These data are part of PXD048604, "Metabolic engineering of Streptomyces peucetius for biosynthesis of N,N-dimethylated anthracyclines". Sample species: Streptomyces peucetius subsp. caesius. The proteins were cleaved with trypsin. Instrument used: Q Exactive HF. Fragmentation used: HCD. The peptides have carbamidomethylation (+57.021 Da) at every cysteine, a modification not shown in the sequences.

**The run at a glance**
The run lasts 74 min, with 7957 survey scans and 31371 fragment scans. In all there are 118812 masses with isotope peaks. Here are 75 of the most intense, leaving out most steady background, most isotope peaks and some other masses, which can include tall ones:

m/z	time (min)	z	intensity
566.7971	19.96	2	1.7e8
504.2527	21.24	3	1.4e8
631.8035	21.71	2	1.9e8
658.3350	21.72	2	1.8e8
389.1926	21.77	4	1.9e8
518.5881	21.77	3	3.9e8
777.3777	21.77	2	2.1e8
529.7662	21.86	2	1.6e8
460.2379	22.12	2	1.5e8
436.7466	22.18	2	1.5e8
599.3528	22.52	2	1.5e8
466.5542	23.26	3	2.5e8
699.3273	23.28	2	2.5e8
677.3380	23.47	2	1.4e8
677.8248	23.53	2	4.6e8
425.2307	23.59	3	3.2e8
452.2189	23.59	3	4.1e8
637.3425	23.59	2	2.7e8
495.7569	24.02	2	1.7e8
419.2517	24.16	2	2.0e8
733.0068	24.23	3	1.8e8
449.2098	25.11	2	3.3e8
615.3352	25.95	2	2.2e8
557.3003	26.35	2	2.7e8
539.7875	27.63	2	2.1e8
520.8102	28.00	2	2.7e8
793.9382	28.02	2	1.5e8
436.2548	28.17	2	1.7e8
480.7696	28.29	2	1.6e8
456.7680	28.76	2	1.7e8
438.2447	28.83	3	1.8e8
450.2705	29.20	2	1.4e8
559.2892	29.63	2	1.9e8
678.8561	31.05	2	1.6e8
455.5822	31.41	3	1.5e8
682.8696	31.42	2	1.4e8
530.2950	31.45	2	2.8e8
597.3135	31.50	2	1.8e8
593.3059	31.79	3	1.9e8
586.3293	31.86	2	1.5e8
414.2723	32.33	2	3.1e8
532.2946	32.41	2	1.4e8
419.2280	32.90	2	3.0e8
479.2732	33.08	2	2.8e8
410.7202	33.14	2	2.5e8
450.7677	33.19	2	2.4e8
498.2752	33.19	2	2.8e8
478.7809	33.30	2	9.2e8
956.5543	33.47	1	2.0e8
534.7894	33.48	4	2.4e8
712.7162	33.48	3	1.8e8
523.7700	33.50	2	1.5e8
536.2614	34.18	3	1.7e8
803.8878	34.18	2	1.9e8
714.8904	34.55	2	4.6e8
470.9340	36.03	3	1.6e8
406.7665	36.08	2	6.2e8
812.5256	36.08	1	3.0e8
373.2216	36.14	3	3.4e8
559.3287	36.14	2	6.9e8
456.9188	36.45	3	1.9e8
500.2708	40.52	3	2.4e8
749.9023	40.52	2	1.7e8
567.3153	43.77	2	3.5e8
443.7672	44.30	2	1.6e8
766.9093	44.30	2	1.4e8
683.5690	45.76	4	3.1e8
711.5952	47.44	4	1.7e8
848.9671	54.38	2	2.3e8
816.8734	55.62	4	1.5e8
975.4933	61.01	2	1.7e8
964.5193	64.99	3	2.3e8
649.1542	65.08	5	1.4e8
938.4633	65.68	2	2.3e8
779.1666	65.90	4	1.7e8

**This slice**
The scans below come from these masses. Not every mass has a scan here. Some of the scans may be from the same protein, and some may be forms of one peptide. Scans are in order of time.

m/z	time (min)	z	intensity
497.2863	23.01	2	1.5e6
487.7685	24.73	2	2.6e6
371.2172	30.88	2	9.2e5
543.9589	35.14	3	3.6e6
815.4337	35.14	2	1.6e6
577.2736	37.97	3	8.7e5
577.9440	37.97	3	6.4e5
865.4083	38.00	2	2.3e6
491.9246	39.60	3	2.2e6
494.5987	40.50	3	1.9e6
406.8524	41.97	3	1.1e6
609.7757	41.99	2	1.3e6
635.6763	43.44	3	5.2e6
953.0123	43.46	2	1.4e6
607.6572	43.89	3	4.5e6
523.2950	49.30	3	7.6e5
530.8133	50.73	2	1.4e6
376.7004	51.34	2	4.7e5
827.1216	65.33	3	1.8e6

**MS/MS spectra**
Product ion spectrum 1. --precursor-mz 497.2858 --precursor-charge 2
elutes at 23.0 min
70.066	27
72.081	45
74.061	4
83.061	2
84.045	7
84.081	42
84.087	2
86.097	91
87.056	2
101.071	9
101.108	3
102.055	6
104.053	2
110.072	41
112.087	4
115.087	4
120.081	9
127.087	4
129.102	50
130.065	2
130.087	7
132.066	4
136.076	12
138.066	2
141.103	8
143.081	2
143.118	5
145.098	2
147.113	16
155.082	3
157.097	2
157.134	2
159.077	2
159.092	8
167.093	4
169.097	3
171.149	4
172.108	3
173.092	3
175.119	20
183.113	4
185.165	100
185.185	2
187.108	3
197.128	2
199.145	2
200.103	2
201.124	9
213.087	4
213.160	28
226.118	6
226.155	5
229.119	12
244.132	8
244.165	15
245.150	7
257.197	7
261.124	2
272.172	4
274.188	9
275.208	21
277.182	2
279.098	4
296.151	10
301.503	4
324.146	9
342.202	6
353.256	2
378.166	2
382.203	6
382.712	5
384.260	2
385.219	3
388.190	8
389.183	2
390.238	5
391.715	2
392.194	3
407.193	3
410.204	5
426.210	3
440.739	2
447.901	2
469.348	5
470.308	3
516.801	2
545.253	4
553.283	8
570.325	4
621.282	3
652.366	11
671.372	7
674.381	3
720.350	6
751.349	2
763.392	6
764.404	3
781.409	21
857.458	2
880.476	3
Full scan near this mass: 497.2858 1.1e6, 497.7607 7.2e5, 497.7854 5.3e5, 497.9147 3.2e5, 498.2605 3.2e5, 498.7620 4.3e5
Peak identities: 147.11: y1+ +K, 275.21: y2+ +K, 390.24: y3+ +D, 652.37: y5+ +VY, 781.41: y6+ +E, 880.48: y7+ +V, 440.74: y7++, 213.16: b2+ +LV, 342.20: b3+ +E, 129.10: y1-H2O+, 130.09: y1-NH3+, 257.20: y2-H2O+, 763.39: y6-H2O+, 382.20: y6-H2O++, 185.17: a2+, 201.12: int(VE-CO), 229.12: int(VE), 244.13: int(DK), 279.10: int(YD), 378.17: int(VYD), 407.19: int(YDK), 72.08: imm. V, 84.05: imm. E-H2O, 84.08: imm. K-NH3, 86.10: imm. L/I, 101.11: imm. K, 102.06: imm. E, 136.08: imm. Y
Candidate: LVEVYDKK
Reliability: secure

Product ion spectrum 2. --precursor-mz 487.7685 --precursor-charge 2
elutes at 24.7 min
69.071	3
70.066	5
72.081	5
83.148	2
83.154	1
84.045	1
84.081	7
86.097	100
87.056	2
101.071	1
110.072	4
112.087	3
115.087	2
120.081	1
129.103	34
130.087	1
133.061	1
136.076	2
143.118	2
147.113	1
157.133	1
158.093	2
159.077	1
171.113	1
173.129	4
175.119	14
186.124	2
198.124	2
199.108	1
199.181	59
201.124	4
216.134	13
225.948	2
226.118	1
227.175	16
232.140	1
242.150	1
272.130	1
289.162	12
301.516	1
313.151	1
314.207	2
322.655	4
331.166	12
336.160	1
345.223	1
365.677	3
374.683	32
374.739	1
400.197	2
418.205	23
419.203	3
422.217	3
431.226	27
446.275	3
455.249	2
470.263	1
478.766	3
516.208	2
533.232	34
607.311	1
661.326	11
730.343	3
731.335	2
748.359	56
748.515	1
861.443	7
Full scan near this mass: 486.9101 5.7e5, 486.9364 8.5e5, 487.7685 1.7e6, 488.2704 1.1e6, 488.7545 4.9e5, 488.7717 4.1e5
Peak identities: 175.12: y1+ +R, 289.16: y2+ +N, 418.21: y3+ +E, 159.08: b2+ +SA, 331.17: b4+ +AT, 158.09: y1-NH3+, 400.20: y3-H2O+, 313.15: b4-H2O+, 478.77: p-H2O++, 470.26: int(LLEN), 84.05: imm. E-H2O, 86.10: imm. L/I, 87.06: imm. N, 112.09: imm. R-NH3
Candidate: SAATLLENR
Reliability: secure

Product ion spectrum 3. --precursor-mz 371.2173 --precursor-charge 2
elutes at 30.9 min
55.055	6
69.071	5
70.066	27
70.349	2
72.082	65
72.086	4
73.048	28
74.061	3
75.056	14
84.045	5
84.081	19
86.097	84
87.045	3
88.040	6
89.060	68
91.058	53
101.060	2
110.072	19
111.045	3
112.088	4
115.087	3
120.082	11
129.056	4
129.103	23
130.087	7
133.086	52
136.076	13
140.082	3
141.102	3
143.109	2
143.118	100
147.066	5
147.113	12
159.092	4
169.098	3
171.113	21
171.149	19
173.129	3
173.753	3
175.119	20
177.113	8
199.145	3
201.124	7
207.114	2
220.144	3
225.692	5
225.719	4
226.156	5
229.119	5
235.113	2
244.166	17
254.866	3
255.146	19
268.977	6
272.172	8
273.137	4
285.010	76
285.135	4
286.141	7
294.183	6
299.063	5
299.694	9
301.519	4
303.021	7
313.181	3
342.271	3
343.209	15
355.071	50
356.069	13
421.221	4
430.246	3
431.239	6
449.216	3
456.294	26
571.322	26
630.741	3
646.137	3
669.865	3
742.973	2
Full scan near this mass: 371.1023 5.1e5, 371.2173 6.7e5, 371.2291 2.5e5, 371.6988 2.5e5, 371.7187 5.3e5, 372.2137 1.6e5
Peak identities: 175.12: y1+ +R, 272.17: y2+ +P, 343.21: y3+ +A, 456.29: y4+ +L, 571.32: y5+ +D, 171.11: b2+ +GI, 286.14: b3+ +D, 255.15: y2-NH3+, 143.12: a2+, 70.07: imm. P, 86.10: imm. L/I, 88.04: imm. D, 112.09: imm. R-NH3
Candidate: GIDLAPR
Reliability: probable

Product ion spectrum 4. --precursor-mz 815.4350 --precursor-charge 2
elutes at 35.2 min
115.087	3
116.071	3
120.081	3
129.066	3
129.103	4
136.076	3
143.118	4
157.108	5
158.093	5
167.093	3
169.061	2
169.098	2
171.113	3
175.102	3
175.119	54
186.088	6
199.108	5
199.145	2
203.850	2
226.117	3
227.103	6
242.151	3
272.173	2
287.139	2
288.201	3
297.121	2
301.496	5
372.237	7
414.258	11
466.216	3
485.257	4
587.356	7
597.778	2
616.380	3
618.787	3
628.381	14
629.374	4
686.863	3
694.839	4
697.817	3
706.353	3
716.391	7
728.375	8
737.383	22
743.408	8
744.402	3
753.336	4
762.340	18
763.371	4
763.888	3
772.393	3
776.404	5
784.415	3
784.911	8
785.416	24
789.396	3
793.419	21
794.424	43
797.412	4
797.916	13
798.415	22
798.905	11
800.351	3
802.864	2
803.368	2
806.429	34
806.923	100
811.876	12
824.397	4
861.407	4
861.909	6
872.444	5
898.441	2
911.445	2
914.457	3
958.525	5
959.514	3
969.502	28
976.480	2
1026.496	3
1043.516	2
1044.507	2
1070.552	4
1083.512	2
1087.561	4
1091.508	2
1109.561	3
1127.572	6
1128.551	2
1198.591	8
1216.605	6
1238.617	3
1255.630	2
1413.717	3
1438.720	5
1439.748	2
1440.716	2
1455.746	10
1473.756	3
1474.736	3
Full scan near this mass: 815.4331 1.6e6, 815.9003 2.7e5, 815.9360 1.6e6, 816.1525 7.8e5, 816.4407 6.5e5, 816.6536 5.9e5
Peak identities: 175.12: y1+ +R, 587.36: y5+, 716.39: y6+ +E, 958.53: y8+ +LE, 1087.56: y9+ +E, 1216.61: y10+ +E, 686.86: y11++ +R, 1473.76: y12+ +T, 737.38: y12++, 414.26: b3+ +RTR, 785.42: b6+ +EEL, 914.46: b7+ +E, 1043.52: b8+ +E, 1455.75: b12+, 728.38: b12++, 157.11: y1-H2O+, 158.09: y1-NH3+, 287.14: y2-NH3+, 1070.55: y9-NH3+, 1198.59: y10-H2O+, 1026.50: b8-NH3+, 1238.62: b10-NH3+, 1438.72: b12-NH3+, 806.43: p-H2O++, 806.92: p-NH3++
Candidate: RTREELEEVLAER
Reliability: secure

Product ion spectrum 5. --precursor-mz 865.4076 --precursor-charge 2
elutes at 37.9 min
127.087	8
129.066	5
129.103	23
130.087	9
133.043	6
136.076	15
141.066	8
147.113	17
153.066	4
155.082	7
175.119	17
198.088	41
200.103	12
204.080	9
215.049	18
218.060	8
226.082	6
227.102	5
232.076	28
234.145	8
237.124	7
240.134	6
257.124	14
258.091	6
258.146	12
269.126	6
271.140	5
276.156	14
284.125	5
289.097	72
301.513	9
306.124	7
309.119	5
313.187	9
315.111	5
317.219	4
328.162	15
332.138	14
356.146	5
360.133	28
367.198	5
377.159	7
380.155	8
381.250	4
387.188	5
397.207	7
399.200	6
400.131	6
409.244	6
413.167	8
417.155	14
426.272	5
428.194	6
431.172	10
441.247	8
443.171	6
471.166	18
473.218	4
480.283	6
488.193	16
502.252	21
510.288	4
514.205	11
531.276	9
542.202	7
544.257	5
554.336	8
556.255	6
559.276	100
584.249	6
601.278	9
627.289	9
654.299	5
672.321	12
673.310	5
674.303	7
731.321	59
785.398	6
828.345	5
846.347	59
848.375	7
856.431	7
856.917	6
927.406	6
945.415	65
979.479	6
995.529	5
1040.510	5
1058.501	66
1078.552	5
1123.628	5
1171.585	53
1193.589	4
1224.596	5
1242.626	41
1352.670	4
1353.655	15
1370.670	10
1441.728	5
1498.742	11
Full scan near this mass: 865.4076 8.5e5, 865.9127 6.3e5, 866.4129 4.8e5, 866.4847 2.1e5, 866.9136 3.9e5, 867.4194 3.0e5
Peak identities: 147.11: y1+ +K, 276.16: y2+ +E, 502.25: y4+ +PE, 559.28: y5+ +G, 674.30: y6+ +D, 731.32: y7+ +G, 846.35: y8+ +D, 945.42: y9+ +V, 1058.50: y10+ +L, 1171.59: y11+ +L, 1242.63: y12+ +A, 1370.67: y13+ +Q, 1441.73: y14+ +A, 1498.74: y15+ +G, 232.08: b2+ +AC, 289.10: b3+ +G, 360.13: b4+ +A, 488.19: b5+ +Q, 672.32: b7+ +AL, 785.40: b8+ +L, 129.10: y1-H2O+, 130.09: y1-NH3+, 258.15: y2-H2O+, 387.19: y3-H2O+, 828.35: y8-H2O+, 927.41: y9-H2O+, 1352.67: y13-H2O+, 1353.66: y13-NH3+, 471.17: b5-NH3+, 542.20: b6-NH3+, 654.30: b7-H2O+, 204.08: a2+, 332.14: a4+, 127.09: int(GP-CO), 129.07: int(GA), 155.08: int(GP), 200.10: int(AQ), 218.06: int(CG), 227.10: int(PE), 257.12: int(GAQ), 271.14: int(AQA), 284.13: int(GPE), 313.19: int(QAL), 328.16: int(GAQA), 356.15: int(PEE), 413.17: int(GPEE), 417.16: int(CGAQ), 426.27: int(QALL), 133.04: imm. C(cam)
Candidate: ACGAQALLVDGDGPEEK
Reliability: secure

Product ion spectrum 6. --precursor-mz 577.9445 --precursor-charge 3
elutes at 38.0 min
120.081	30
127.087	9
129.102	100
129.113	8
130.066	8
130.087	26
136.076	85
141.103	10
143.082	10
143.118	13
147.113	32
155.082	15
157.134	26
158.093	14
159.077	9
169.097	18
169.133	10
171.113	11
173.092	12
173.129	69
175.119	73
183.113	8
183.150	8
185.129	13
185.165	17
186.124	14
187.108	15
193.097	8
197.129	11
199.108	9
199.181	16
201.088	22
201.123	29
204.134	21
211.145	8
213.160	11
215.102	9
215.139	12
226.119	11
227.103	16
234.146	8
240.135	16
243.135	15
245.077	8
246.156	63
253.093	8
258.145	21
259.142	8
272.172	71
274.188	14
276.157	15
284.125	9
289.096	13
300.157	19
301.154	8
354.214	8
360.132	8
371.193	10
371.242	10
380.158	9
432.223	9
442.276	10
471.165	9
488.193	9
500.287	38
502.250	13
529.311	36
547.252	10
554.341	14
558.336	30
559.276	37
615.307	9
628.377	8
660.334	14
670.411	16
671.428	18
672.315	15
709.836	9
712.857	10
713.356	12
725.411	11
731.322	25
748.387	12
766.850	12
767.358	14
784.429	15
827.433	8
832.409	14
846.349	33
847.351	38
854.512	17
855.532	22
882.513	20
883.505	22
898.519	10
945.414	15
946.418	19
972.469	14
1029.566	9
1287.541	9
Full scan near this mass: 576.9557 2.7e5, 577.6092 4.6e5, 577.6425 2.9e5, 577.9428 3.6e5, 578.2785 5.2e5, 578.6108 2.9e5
Peak identities: 147.11: y1+ +K, 276.16: y2+ +E, 502.25: y4+ +PE, 559.28: y5+ +G, 731.32: y7+ +GD, 846.35: y8+ +D, 945.41: y9+ +V, 289.10: b3+ +ACG, 360.13: b4+ +A, 488.19: b5+ +Q, 672.32: b7+ +AL, 129.10: y1-H2O+, 130.09: y1-NH3+, 258.15: y2-H2O+, 130.07: y2-NH3++, 712.86: y14-NH3++, 471.17: b5-NH3+, 713.36: y14-NH3++ isotope, 847.35: y8+ isotope, 946.42: y9+ isotope
Candidate: ACGAQALLVDGDGPEEK picked at isotope +2
Reliability: secure

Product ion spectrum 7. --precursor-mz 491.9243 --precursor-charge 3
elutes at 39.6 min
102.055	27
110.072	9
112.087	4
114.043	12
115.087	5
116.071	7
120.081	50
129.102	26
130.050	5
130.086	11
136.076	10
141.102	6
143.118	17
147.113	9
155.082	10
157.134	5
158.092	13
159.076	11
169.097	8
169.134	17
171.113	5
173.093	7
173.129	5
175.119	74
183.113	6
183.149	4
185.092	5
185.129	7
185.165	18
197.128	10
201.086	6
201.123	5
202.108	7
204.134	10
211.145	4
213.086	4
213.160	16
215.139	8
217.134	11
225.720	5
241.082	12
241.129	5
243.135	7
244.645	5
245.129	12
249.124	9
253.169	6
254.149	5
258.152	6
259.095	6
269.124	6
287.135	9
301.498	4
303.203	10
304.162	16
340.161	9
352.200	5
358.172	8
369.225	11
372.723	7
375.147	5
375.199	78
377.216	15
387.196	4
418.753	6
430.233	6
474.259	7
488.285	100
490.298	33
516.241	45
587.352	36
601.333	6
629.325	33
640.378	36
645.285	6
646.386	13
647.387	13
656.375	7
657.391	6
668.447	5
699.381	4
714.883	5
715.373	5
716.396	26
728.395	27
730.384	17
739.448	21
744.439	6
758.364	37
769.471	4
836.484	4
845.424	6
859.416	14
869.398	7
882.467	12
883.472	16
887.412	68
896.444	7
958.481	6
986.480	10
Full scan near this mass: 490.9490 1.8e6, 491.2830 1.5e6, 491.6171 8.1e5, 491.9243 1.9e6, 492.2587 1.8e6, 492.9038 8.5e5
Against scan 4, this peptide measures about 156.10 Da lighter. Recurring here: scan 4's y1+, y5+ and y6+. Moved by the same mass: that scan's b6+ to 629.33 (b5+ here), b7+ to 758.36 (b6+ here), b8+ to 887.41 (b7+ here).
Peak identities: 175.12: y1+ +R, 304.16: y2+ +E, 375.20: y3+ +A, 488.29: y4+ +L, 244.65: y4++, 587.35: y5+ +V, 716.40: y6+ +E, 387.20: b3+ +TRE, 516.24: b4+ +E, 629.33: b5+ +L, 758.36: b6+ +E, 887.41: b7+ +E, 986.48: b8+ +V, 158.09: y1-NH3+, 287.14: y2-NH3+, 358.17: y3-NH3+, 241.13: b2-NH3+, 869.40: b7-H2O+, 601.33: a5+, 859.42: a7+, 958.48: a8+, 157.13: int(LA-CO), 173.09: int(AE-CO), 185.13: int(LA), 185.17: int(VL-CO), 201.09: int(AE), 213.16: int(VL), 215.14: int(EL-CO), 241.08: int(EE-H2O), 243.14: int(EL), 259.10: int(EE), 102.06: imm. E, 112.09: imm. R-NH3
Candidate: TREELEEVLAER
Reliability: secure
Probable co-eluting peptide: LRLETDPGVLTTR, charge 3, m/z 490.95; its peaks: 377.22: y3+, 490.30: y4+, 646.39: y6+, 728.40: b6+, 882.47: b8+

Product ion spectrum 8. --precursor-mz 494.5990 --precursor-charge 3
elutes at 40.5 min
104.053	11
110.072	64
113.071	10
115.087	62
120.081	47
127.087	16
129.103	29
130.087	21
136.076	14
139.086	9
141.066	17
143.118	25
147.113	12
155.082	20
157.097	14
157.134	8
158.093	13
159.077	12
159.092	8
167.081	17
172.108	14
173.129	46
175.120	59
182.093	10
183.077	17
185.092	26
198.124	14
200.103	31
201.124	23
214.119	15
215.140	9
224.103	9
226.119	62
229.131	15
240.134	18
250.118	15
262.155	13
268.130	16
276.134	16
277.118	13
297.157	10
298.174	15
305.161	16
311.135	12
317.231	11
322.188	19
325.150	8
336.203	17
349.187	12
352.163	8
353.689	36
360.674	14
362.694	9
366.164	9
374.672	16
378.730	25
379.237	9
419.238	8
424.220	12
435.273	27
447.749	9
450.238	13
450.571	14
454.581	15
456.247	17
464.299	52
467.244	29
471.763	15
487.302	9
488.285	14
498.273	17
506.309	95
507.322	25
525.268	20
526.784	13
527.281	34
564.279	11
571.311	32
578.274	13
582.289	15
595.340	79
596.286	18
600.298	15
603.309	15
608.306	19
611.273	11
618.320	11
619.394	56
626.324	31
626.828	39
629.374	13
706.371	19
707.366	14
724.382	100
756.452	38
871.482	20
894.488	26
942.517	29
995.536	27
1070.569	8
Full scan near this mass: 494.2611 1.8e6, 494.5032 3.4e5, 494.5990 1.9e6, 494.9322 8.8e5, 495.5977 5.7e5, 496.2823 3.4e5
Peak identities: 175.12: y1+ +R, 322.19: y2+ +F, 435.27: y3+ +L, 506.31: y4+ +A, 619.39: y5+ +L, 756.45: y6+ +H, 378.73: y6++, 871.48: y7+ +D, 942.52: y8+ +A, 471.76: y8++, 1070.57: y9+ +Q, 571.31: y10++ +A, 456.25: y12+++ +PQ, 158.09: y1-NH3+, 305.16: y2-NH3+, 526.78: y9-H2O++, 527.28: y9-NH3++, 626.83: y11-NH3++, 297.16: int(PQA), 110.07: imm. H, 120.08: imm. F
Candidate: GGPQAQADHLALFR picked at isotope +1
Reliability: probable

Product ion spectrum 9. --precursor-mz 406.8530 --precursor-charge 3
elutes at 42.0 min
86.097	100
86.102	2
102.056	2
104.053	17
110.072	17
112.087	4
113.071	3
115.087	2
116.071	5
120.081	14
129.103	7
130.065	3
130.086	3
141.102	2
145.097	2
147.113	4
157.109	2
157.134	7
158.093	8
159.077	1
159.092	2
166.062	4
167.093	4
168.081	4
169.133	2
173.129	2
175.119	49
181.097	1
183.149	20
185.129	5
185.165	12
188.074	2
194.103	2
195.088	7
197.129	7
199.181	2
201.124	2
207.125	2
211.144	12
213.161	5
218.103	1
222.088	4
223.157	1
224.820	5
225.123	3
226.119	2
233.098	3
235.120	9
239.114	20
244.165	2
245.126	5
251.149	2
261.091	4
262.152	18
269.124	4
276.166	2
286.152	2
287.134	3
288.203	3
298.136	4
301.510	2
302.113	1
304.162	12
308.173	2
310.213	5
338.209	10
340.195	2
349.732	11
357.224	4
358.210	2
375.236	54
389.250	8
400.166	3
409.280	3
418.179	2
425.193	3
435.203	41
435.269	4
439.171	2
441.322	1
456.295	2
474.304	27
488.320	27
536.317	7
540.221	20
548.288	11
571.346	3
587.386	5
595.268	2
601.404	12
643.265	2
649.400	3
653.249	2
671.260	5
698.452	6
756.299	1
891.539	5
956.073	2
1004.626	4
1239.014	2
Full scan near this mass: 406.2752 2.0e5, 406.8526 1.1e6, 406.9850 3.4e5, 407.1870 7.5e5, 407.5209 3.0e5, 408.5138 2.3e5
Peak identities: 175.12: y1+ +R, 304.16: y2+ +E, 435.20: y3+ +M, 218.10: y3++, 548.29: y4+ +L, 239.11: b2+ +TH, 425.19: b3+ +W, 540.22: b4+ +D, 671.26: b5+ +M, 157.11: y1-H2O+, 158.09: y1-NH3+, 286.15: y2-H2O+, 287.13: y2-NH3+, 418.18: y3-NH3+, 653.25: b5-H2O+, 643.27: a5+, 233.10: int(ME-CO), 261.09: int(ME), 302.11: int(WD), 439.17: int(HWD), 86.10: imm. L/I, 102.06: imm. E, 104.05: imm. M, 110.07: imm. H, 112.09: imm. R-NH3, 159.09: imm. W
Candidate: THWDMLMER
Reliability: secure

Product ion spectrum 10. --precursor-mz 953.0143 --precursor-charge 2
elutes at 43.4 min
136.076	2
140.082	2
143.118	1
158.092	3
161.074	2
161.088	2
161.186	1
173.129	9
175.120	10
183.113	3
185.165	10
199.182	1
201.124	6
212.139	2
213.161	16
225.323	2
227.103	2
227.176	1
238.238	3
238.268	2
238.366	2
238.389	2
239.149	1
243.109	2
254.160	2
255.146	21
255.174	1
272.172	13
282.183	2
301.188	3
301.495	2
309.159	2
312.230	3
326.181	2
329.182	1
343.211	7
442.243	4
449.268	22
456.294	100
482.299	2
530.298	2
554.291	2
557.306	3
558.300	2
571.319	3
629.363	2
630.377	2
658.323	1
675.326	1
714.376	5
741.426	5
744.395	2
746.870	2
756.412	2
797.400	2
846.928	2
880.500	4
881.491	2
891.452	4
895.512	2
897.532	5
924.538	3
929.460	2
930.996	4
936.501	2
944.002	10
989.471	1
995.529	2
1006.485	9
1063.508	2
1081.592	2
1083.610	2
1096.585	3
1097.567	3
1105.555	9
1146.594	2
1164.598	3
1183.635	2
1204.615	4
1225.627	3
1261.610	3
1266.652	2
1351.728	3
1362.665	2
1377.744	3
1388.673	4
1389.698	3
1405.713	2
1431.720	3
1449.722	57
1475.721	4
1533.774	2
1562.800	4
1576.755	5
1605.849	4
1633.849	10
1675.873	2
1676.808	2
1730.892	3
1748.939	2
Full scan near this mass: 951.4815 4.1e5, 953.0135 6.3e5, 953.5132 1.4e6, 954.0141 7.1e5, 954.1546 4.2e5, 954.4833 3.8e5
Relative to scan 3, this peptide measures about 1163.59 Da heavier. The peaks in common include scan 3's y1+, y2+, y3+, y4+ and y5+. Shifted by that mass: that scan's b3+ to 1449.72 (b13+ here).
Peak identities: 175.12: y1+ +R, 272.17: y2+ +P, 343.21: y3+ +A, 456.29: y4+ +L, 571.32: y5+ +D, 741.43: y7+ +GI, 897.53: y8+ +R, 449.27: y8++, 557.31: y10++ +TD, 1405.71: y12+ +YE, 746.87: y13++ +S, 797.40: y14++ +T, 846.93: y15++ +V, 213.16: b2+ +LV, 312.23: b3+ +V, 1164.60: b10+, 1449.72: b13+ +GID, 1562.80: b14+ +L, 1633.85: b15+ +A, 1730.89: b16+ +P, 158.09: y1-NH3+, 254.16: y2-H2O+, 255.15: y2-NH3+, 326.18: y3-NH3+, 554.29: y5-NH3+, 880.50: y8-NH3+, 995.53: y9-NH3+, 1096.59: y10-NH3+, 1225.63: y11-NH3+, 1388.67: y12-NH3+, 1475.72: y13-NH3+, 1576.76: y14-NH3+, 482.30: b5-H2O+, 1146.59: b10-H2O+, 1431.72: b13-H2O+, 185.17: a2+, 1605.85: a15+, 944.00: p-H2O++, 173.13: int(VT-CO), 183.11: int(VT-H2O), 201.12: int(VT), 282.18: int(LAP), 442.24: int(DRGI), 136.08: imm. Y
Candidate: LVVTSYETDRGIDLAPR
Reliability: secure

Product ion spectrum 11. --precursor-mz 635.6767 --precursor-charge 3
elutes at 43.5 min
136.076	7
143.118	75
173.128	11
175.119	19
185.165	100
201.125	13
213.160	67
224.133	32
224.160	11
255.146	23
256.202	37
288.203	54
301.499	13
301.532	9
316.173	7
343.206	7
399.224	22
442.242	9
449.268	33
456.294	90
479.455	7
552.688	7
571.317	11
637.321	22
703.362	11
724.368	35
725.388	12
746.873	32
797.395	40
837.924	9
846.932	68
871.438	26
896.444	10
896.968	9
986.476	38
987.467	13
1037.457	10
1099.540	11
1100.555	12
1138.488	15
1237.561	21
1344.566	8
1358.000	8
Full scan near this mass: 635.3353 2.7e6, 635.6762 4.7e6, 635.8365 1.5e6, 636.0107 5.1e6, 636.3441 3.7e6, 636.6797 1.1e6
Same neutral mass as scan 10, in a different charge state and at about the same time. The peaks in common include that scan's y1+, y3+, y4+, y5+, y8++, y13++, y14++ and y15++.
Peak identities: 175.12: y1+ +R, 343.21: y3+ +AP, 456.29: y4+ +L, 571.32: y5+ +D, 449.27: y8++ +RGI, 703.36: y12++, 746.87: y13++ +S, 797.40: y14++ +T, 846.93: y15++ +V, 213.16: b2+ +LV, 255.15: y2-NH3+, 837.92: y15-H2O++, 185.17: a2+, 173.13: int(VT-CO), 201.13: int(VT), 399.22: int(GIDL), 442.24: int(DRGI), 136.08: imm. Y
Candidate: LVVTSYETDRGIDLAPR
Reliability: secure

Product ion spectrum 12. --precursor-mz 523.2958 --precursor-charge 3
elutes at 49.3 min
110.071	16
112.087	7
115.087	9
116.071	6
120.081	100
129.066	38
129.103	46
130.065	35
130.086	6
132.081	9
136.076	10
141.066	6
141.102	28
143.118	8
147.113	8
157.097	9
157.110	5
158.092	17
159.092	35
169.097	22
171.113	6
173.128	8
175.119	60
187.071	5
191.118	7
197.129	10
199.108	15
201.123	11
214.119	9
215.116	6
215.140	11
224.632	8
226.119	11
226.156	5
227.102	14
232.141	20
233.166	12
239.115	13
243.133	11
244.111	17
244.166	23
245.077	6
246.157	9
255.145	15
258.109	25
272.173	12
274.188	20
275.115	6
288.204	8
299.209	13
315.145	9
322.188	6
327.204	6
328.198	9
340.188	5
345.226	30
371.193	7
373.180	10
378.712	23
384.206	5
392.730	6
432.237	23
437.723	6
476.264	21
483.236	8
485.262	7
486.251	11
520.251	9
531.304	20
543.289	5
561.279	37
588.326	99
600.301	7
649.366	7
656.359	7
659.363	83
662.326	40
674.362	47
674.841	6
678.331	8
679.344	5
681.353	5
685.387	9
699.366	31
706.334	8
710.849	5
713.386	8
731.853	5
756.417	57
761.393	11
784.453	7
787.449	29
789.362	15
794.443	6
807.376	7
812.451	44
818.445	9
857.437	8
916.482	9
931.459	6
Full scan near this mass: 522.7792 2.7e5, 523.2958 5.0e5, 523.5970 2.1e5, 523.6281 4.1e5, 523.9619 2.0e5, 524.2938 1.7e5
Peak identities: 175.12: y1+ +R, 232.14: y2+ +G, 345.23: y3+ +L, 531.30: y4+ +W, 588.33: y5+ +G, 659.36: y6+ +A, 756.42: y7+ +P, 378.71: y7++, 157.10: b2+ +VG, 214.12: b3+ +G, 327.20: b4+ +L, 699.37: b7+ +KED, 812.45: b8+ +L, 157.11: y1-H2O+, 158.09: y1-NH3+, 215.12: y2-NH3+, 328.20: y3-NH3+, 681.35: b7-H2O+, 794.44: b8-H2O+, 129.10: a2+, 299.21: a4+, 784.45: a8+, 226.12: int(PAG), 315.15: int(AGW), 112.09: imm. R-NH3, 159.09: imm. W
Candidate: VGGLKEDLPAGWLGR
Reliability: probable

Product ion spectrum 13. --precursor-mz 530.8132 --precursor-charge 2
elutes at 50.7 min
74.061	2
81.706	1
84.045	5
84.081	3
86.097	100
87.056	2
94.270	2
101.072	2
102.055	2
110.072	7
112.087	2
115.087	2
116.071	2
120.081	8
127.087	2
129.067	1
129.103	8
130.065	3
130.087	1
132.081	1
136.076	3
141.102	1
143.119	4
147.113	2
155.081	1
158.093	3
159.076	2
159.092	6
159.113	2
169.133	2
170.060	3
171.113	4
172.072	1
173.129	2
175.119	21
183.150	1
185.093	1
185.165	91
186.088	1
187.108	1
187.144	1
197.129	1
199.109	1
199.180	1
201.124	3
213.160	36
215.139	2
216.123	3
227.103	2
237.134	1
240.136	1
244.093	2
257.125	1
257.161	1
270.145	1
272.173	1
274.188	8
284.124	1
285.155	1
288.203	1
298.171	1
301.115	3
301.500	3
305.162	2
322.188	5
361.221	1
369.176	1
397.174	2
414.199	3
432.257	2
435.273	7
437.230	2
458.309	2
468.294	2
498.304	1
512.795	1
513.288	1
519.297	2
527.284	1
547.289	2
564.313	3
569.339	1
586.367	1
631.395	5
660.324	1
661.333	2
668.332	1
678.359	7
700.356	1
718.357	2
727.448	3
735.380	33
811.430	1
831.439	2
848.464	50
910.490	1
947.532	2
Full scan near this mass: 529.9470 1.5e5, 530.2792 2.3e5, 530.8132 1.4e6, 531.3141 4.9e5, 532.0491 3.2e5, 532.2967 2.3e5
Peak identities: 175.12: y1+ +R, 322.19: y2+ +F, 435.27: y3+ +I, 564.31: y4+ +E, 678.36: y5+ +N, 735.38: y6+ +G, 848.46: y7+ +L, 947.53: y8+ +V, 213.16: b2+ +LV, 158.09: y1-NH3+, 305.16: y2-NH3+, 547.29: y4-NH3+, 661.33: y5-NH3+, 718.36: y6-NH3+, 831.44: y7-NH3+, 185.17: a2+, 143.12: int(LG-CO), 171.11: int(LG), 172.07: int(GN), 244.09: int(NE), 285.16: int(LGN), 301.12: int(GNE), 414.20: int(LGNE), 84.05: imm. E-H2O, 86.10: imm. L/I, 87.06: imm. N, 102.06: imm. E, 112.09: imm. R-NH3, 120.08: imm. F
Candidate: LVLGNEIFR
Reliability: secure

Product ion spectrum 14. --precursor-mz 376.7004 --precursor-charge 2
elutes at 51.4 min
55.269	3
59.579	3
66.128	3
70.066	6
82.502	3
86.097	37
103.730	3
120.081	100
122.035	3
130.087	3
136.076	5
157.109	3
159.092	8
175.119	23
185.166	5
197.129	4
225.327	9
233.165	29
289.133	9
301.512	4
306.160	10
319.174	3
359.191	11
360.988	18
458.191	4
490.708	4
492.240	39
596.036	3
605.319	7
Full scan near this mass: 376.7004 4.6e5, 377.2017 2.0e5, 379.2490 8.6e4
Peak identities: none
Candidate: no confident match

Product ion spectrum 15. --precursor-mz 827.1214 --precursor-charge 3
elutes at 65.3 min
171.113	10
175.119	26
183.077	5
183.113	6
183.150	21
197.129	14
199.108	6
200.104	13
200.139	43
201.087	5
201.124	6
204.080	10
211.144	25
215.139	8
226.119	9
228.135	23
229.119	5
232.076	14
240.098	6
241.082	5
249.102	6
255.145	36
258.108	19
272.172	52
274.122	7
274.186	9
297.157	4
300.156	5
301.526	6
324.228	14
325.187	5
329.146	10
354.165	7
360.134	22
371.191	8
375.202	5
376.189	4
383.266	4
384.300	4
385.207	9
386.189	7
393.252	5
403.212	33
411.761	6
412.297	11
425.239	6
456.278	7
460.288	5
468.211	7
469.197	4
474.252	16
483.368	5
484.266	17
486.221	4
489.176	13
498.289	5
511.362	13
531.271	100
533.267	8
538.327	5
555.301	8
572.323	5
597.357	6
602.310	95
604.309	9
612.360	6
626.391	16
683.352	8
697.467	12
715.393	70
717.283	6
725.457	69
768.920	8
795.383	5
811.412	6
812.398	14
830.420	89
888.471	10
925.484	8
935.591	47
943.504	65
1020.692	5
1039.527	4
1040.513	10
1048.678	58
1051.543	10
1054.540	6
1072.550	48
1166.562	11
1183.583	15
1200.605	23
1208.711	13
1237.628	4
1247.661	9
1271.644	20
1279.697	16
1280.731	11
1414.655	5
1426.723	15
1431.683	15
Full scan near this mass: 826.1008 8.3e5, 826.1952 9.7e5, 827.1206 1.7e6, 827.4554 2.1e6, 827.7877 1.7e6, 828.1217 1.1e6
Peak identities: 175.12: y1+ +R, 272.17: y2+ +P, 403.21: y3+ +M, 474.25: y4+ +A, 531.27: y5+ +G, 602.31: y6+ +A, 715.39: y7+ +I, 830.42: y8+ +D, 943.50: y9+ +L, 1072.55: y10+ +E, 1200.61: y11+ +Q, 1271.64: y12+ +A, 1431.68: y13+ +C, 412.30: b4+, 511.36: b5+ +V, 626.39: b6+ +D, 725.46: b7+ +V, 411.76: b8++ +P, 935.59: b9+ +L, 1048.68: b10+ +I, 1208.71: b11+ +C, 768.92: b14++ +AQE, 255.15: y2-NH3+, 386.19: y3-NH3+, 229.12: y4-NH3++, 1054.54: y10-H2O+, 1183.58: y11-NH3+, 1414.66: y13-NH3+, 384.30: a4+, 483.37: a5+, 171.11: int(LG), 183.15: int(PL-CO), 197.13: int(VP), 200.10: int(AQ), 204.08: int(CA-CO), 211.14: int(PL), 232.08: int(CA), 240.10: int(QE-H2O), 258.11: int(QE), 274.12: int(IC), 300.16: int(DIA), 324.23: int(PLI), 329.15: int(AQE), 360.13: int(CAQ), 371.19: int(QEL), 383.27: int(LGIV), 385.21: int(GIVD), 425.24: int(DVPL), 486.22: int(QELD), 489.18: int(CAQE), 555.30: int(PLICA), 683.35: int(PLICAQ)
Candidate: KLGIVDVPLICAQELDIAGAMPR
Reliability: secure

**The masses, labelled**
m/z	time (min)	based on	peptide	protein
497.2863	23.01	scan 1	LVEVYDKK	-
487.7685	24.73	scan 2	SAATLLENR	-
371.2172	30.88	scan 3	GIDLAPR	rbpA
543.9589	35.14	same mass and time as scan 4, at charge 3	RTREELEEVLAER	rbpA
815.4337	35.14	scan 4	RTREELEEVLAER	rbpA
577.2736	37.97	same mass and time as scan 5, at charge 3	ACGAQALLVDGDGPEEK	rbpA
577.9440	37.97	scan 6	ACGAQALLVDGDGPEEK picked at isotope +2	rbpA
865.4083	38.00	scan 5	ACGAQALLVDGDGPEEK	rbpA
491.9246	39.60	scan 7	TREELEEVLAER	rbpA
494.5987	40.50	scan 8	GGPQAQADHLALFR picked at isotope +1	-
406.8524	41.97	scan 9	THWDMLMER	rbpA
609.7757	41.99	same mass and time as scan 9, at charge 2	THWDMLMER	rbpA
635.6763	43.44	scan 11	LVVTSYETDRGIDLAPR	rbpA
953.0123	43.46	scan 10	LVVTSYETDRGIDLAPR	rbpA
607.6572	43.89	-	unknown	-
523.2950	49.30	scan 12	VGGLKEDLPAGWLGR	nuoD
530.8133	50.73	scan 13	LVLGNEIFR	nuoD
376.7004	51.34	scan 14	unknown	-
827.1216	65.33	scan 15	KLGIVDVPLICAQELDIAGAMPR	-

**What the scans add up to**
- Scans 3, 4, 5, 6, 7, 9, 10 and 11: 6 peptides of RNA polymerase-binding protein RbpA (rbpA, A0ABY6I4U8). These scans cover residues 11-27, 58-74 and 81-102 of its 124 residues.
- Scans 12 and 13: 2 peptides of NADH-quinone oxidoreductase subunit D (nuoD, A0ABY6ICL7). These scans cover residues 166-180 and 198-206 of its 380 residues.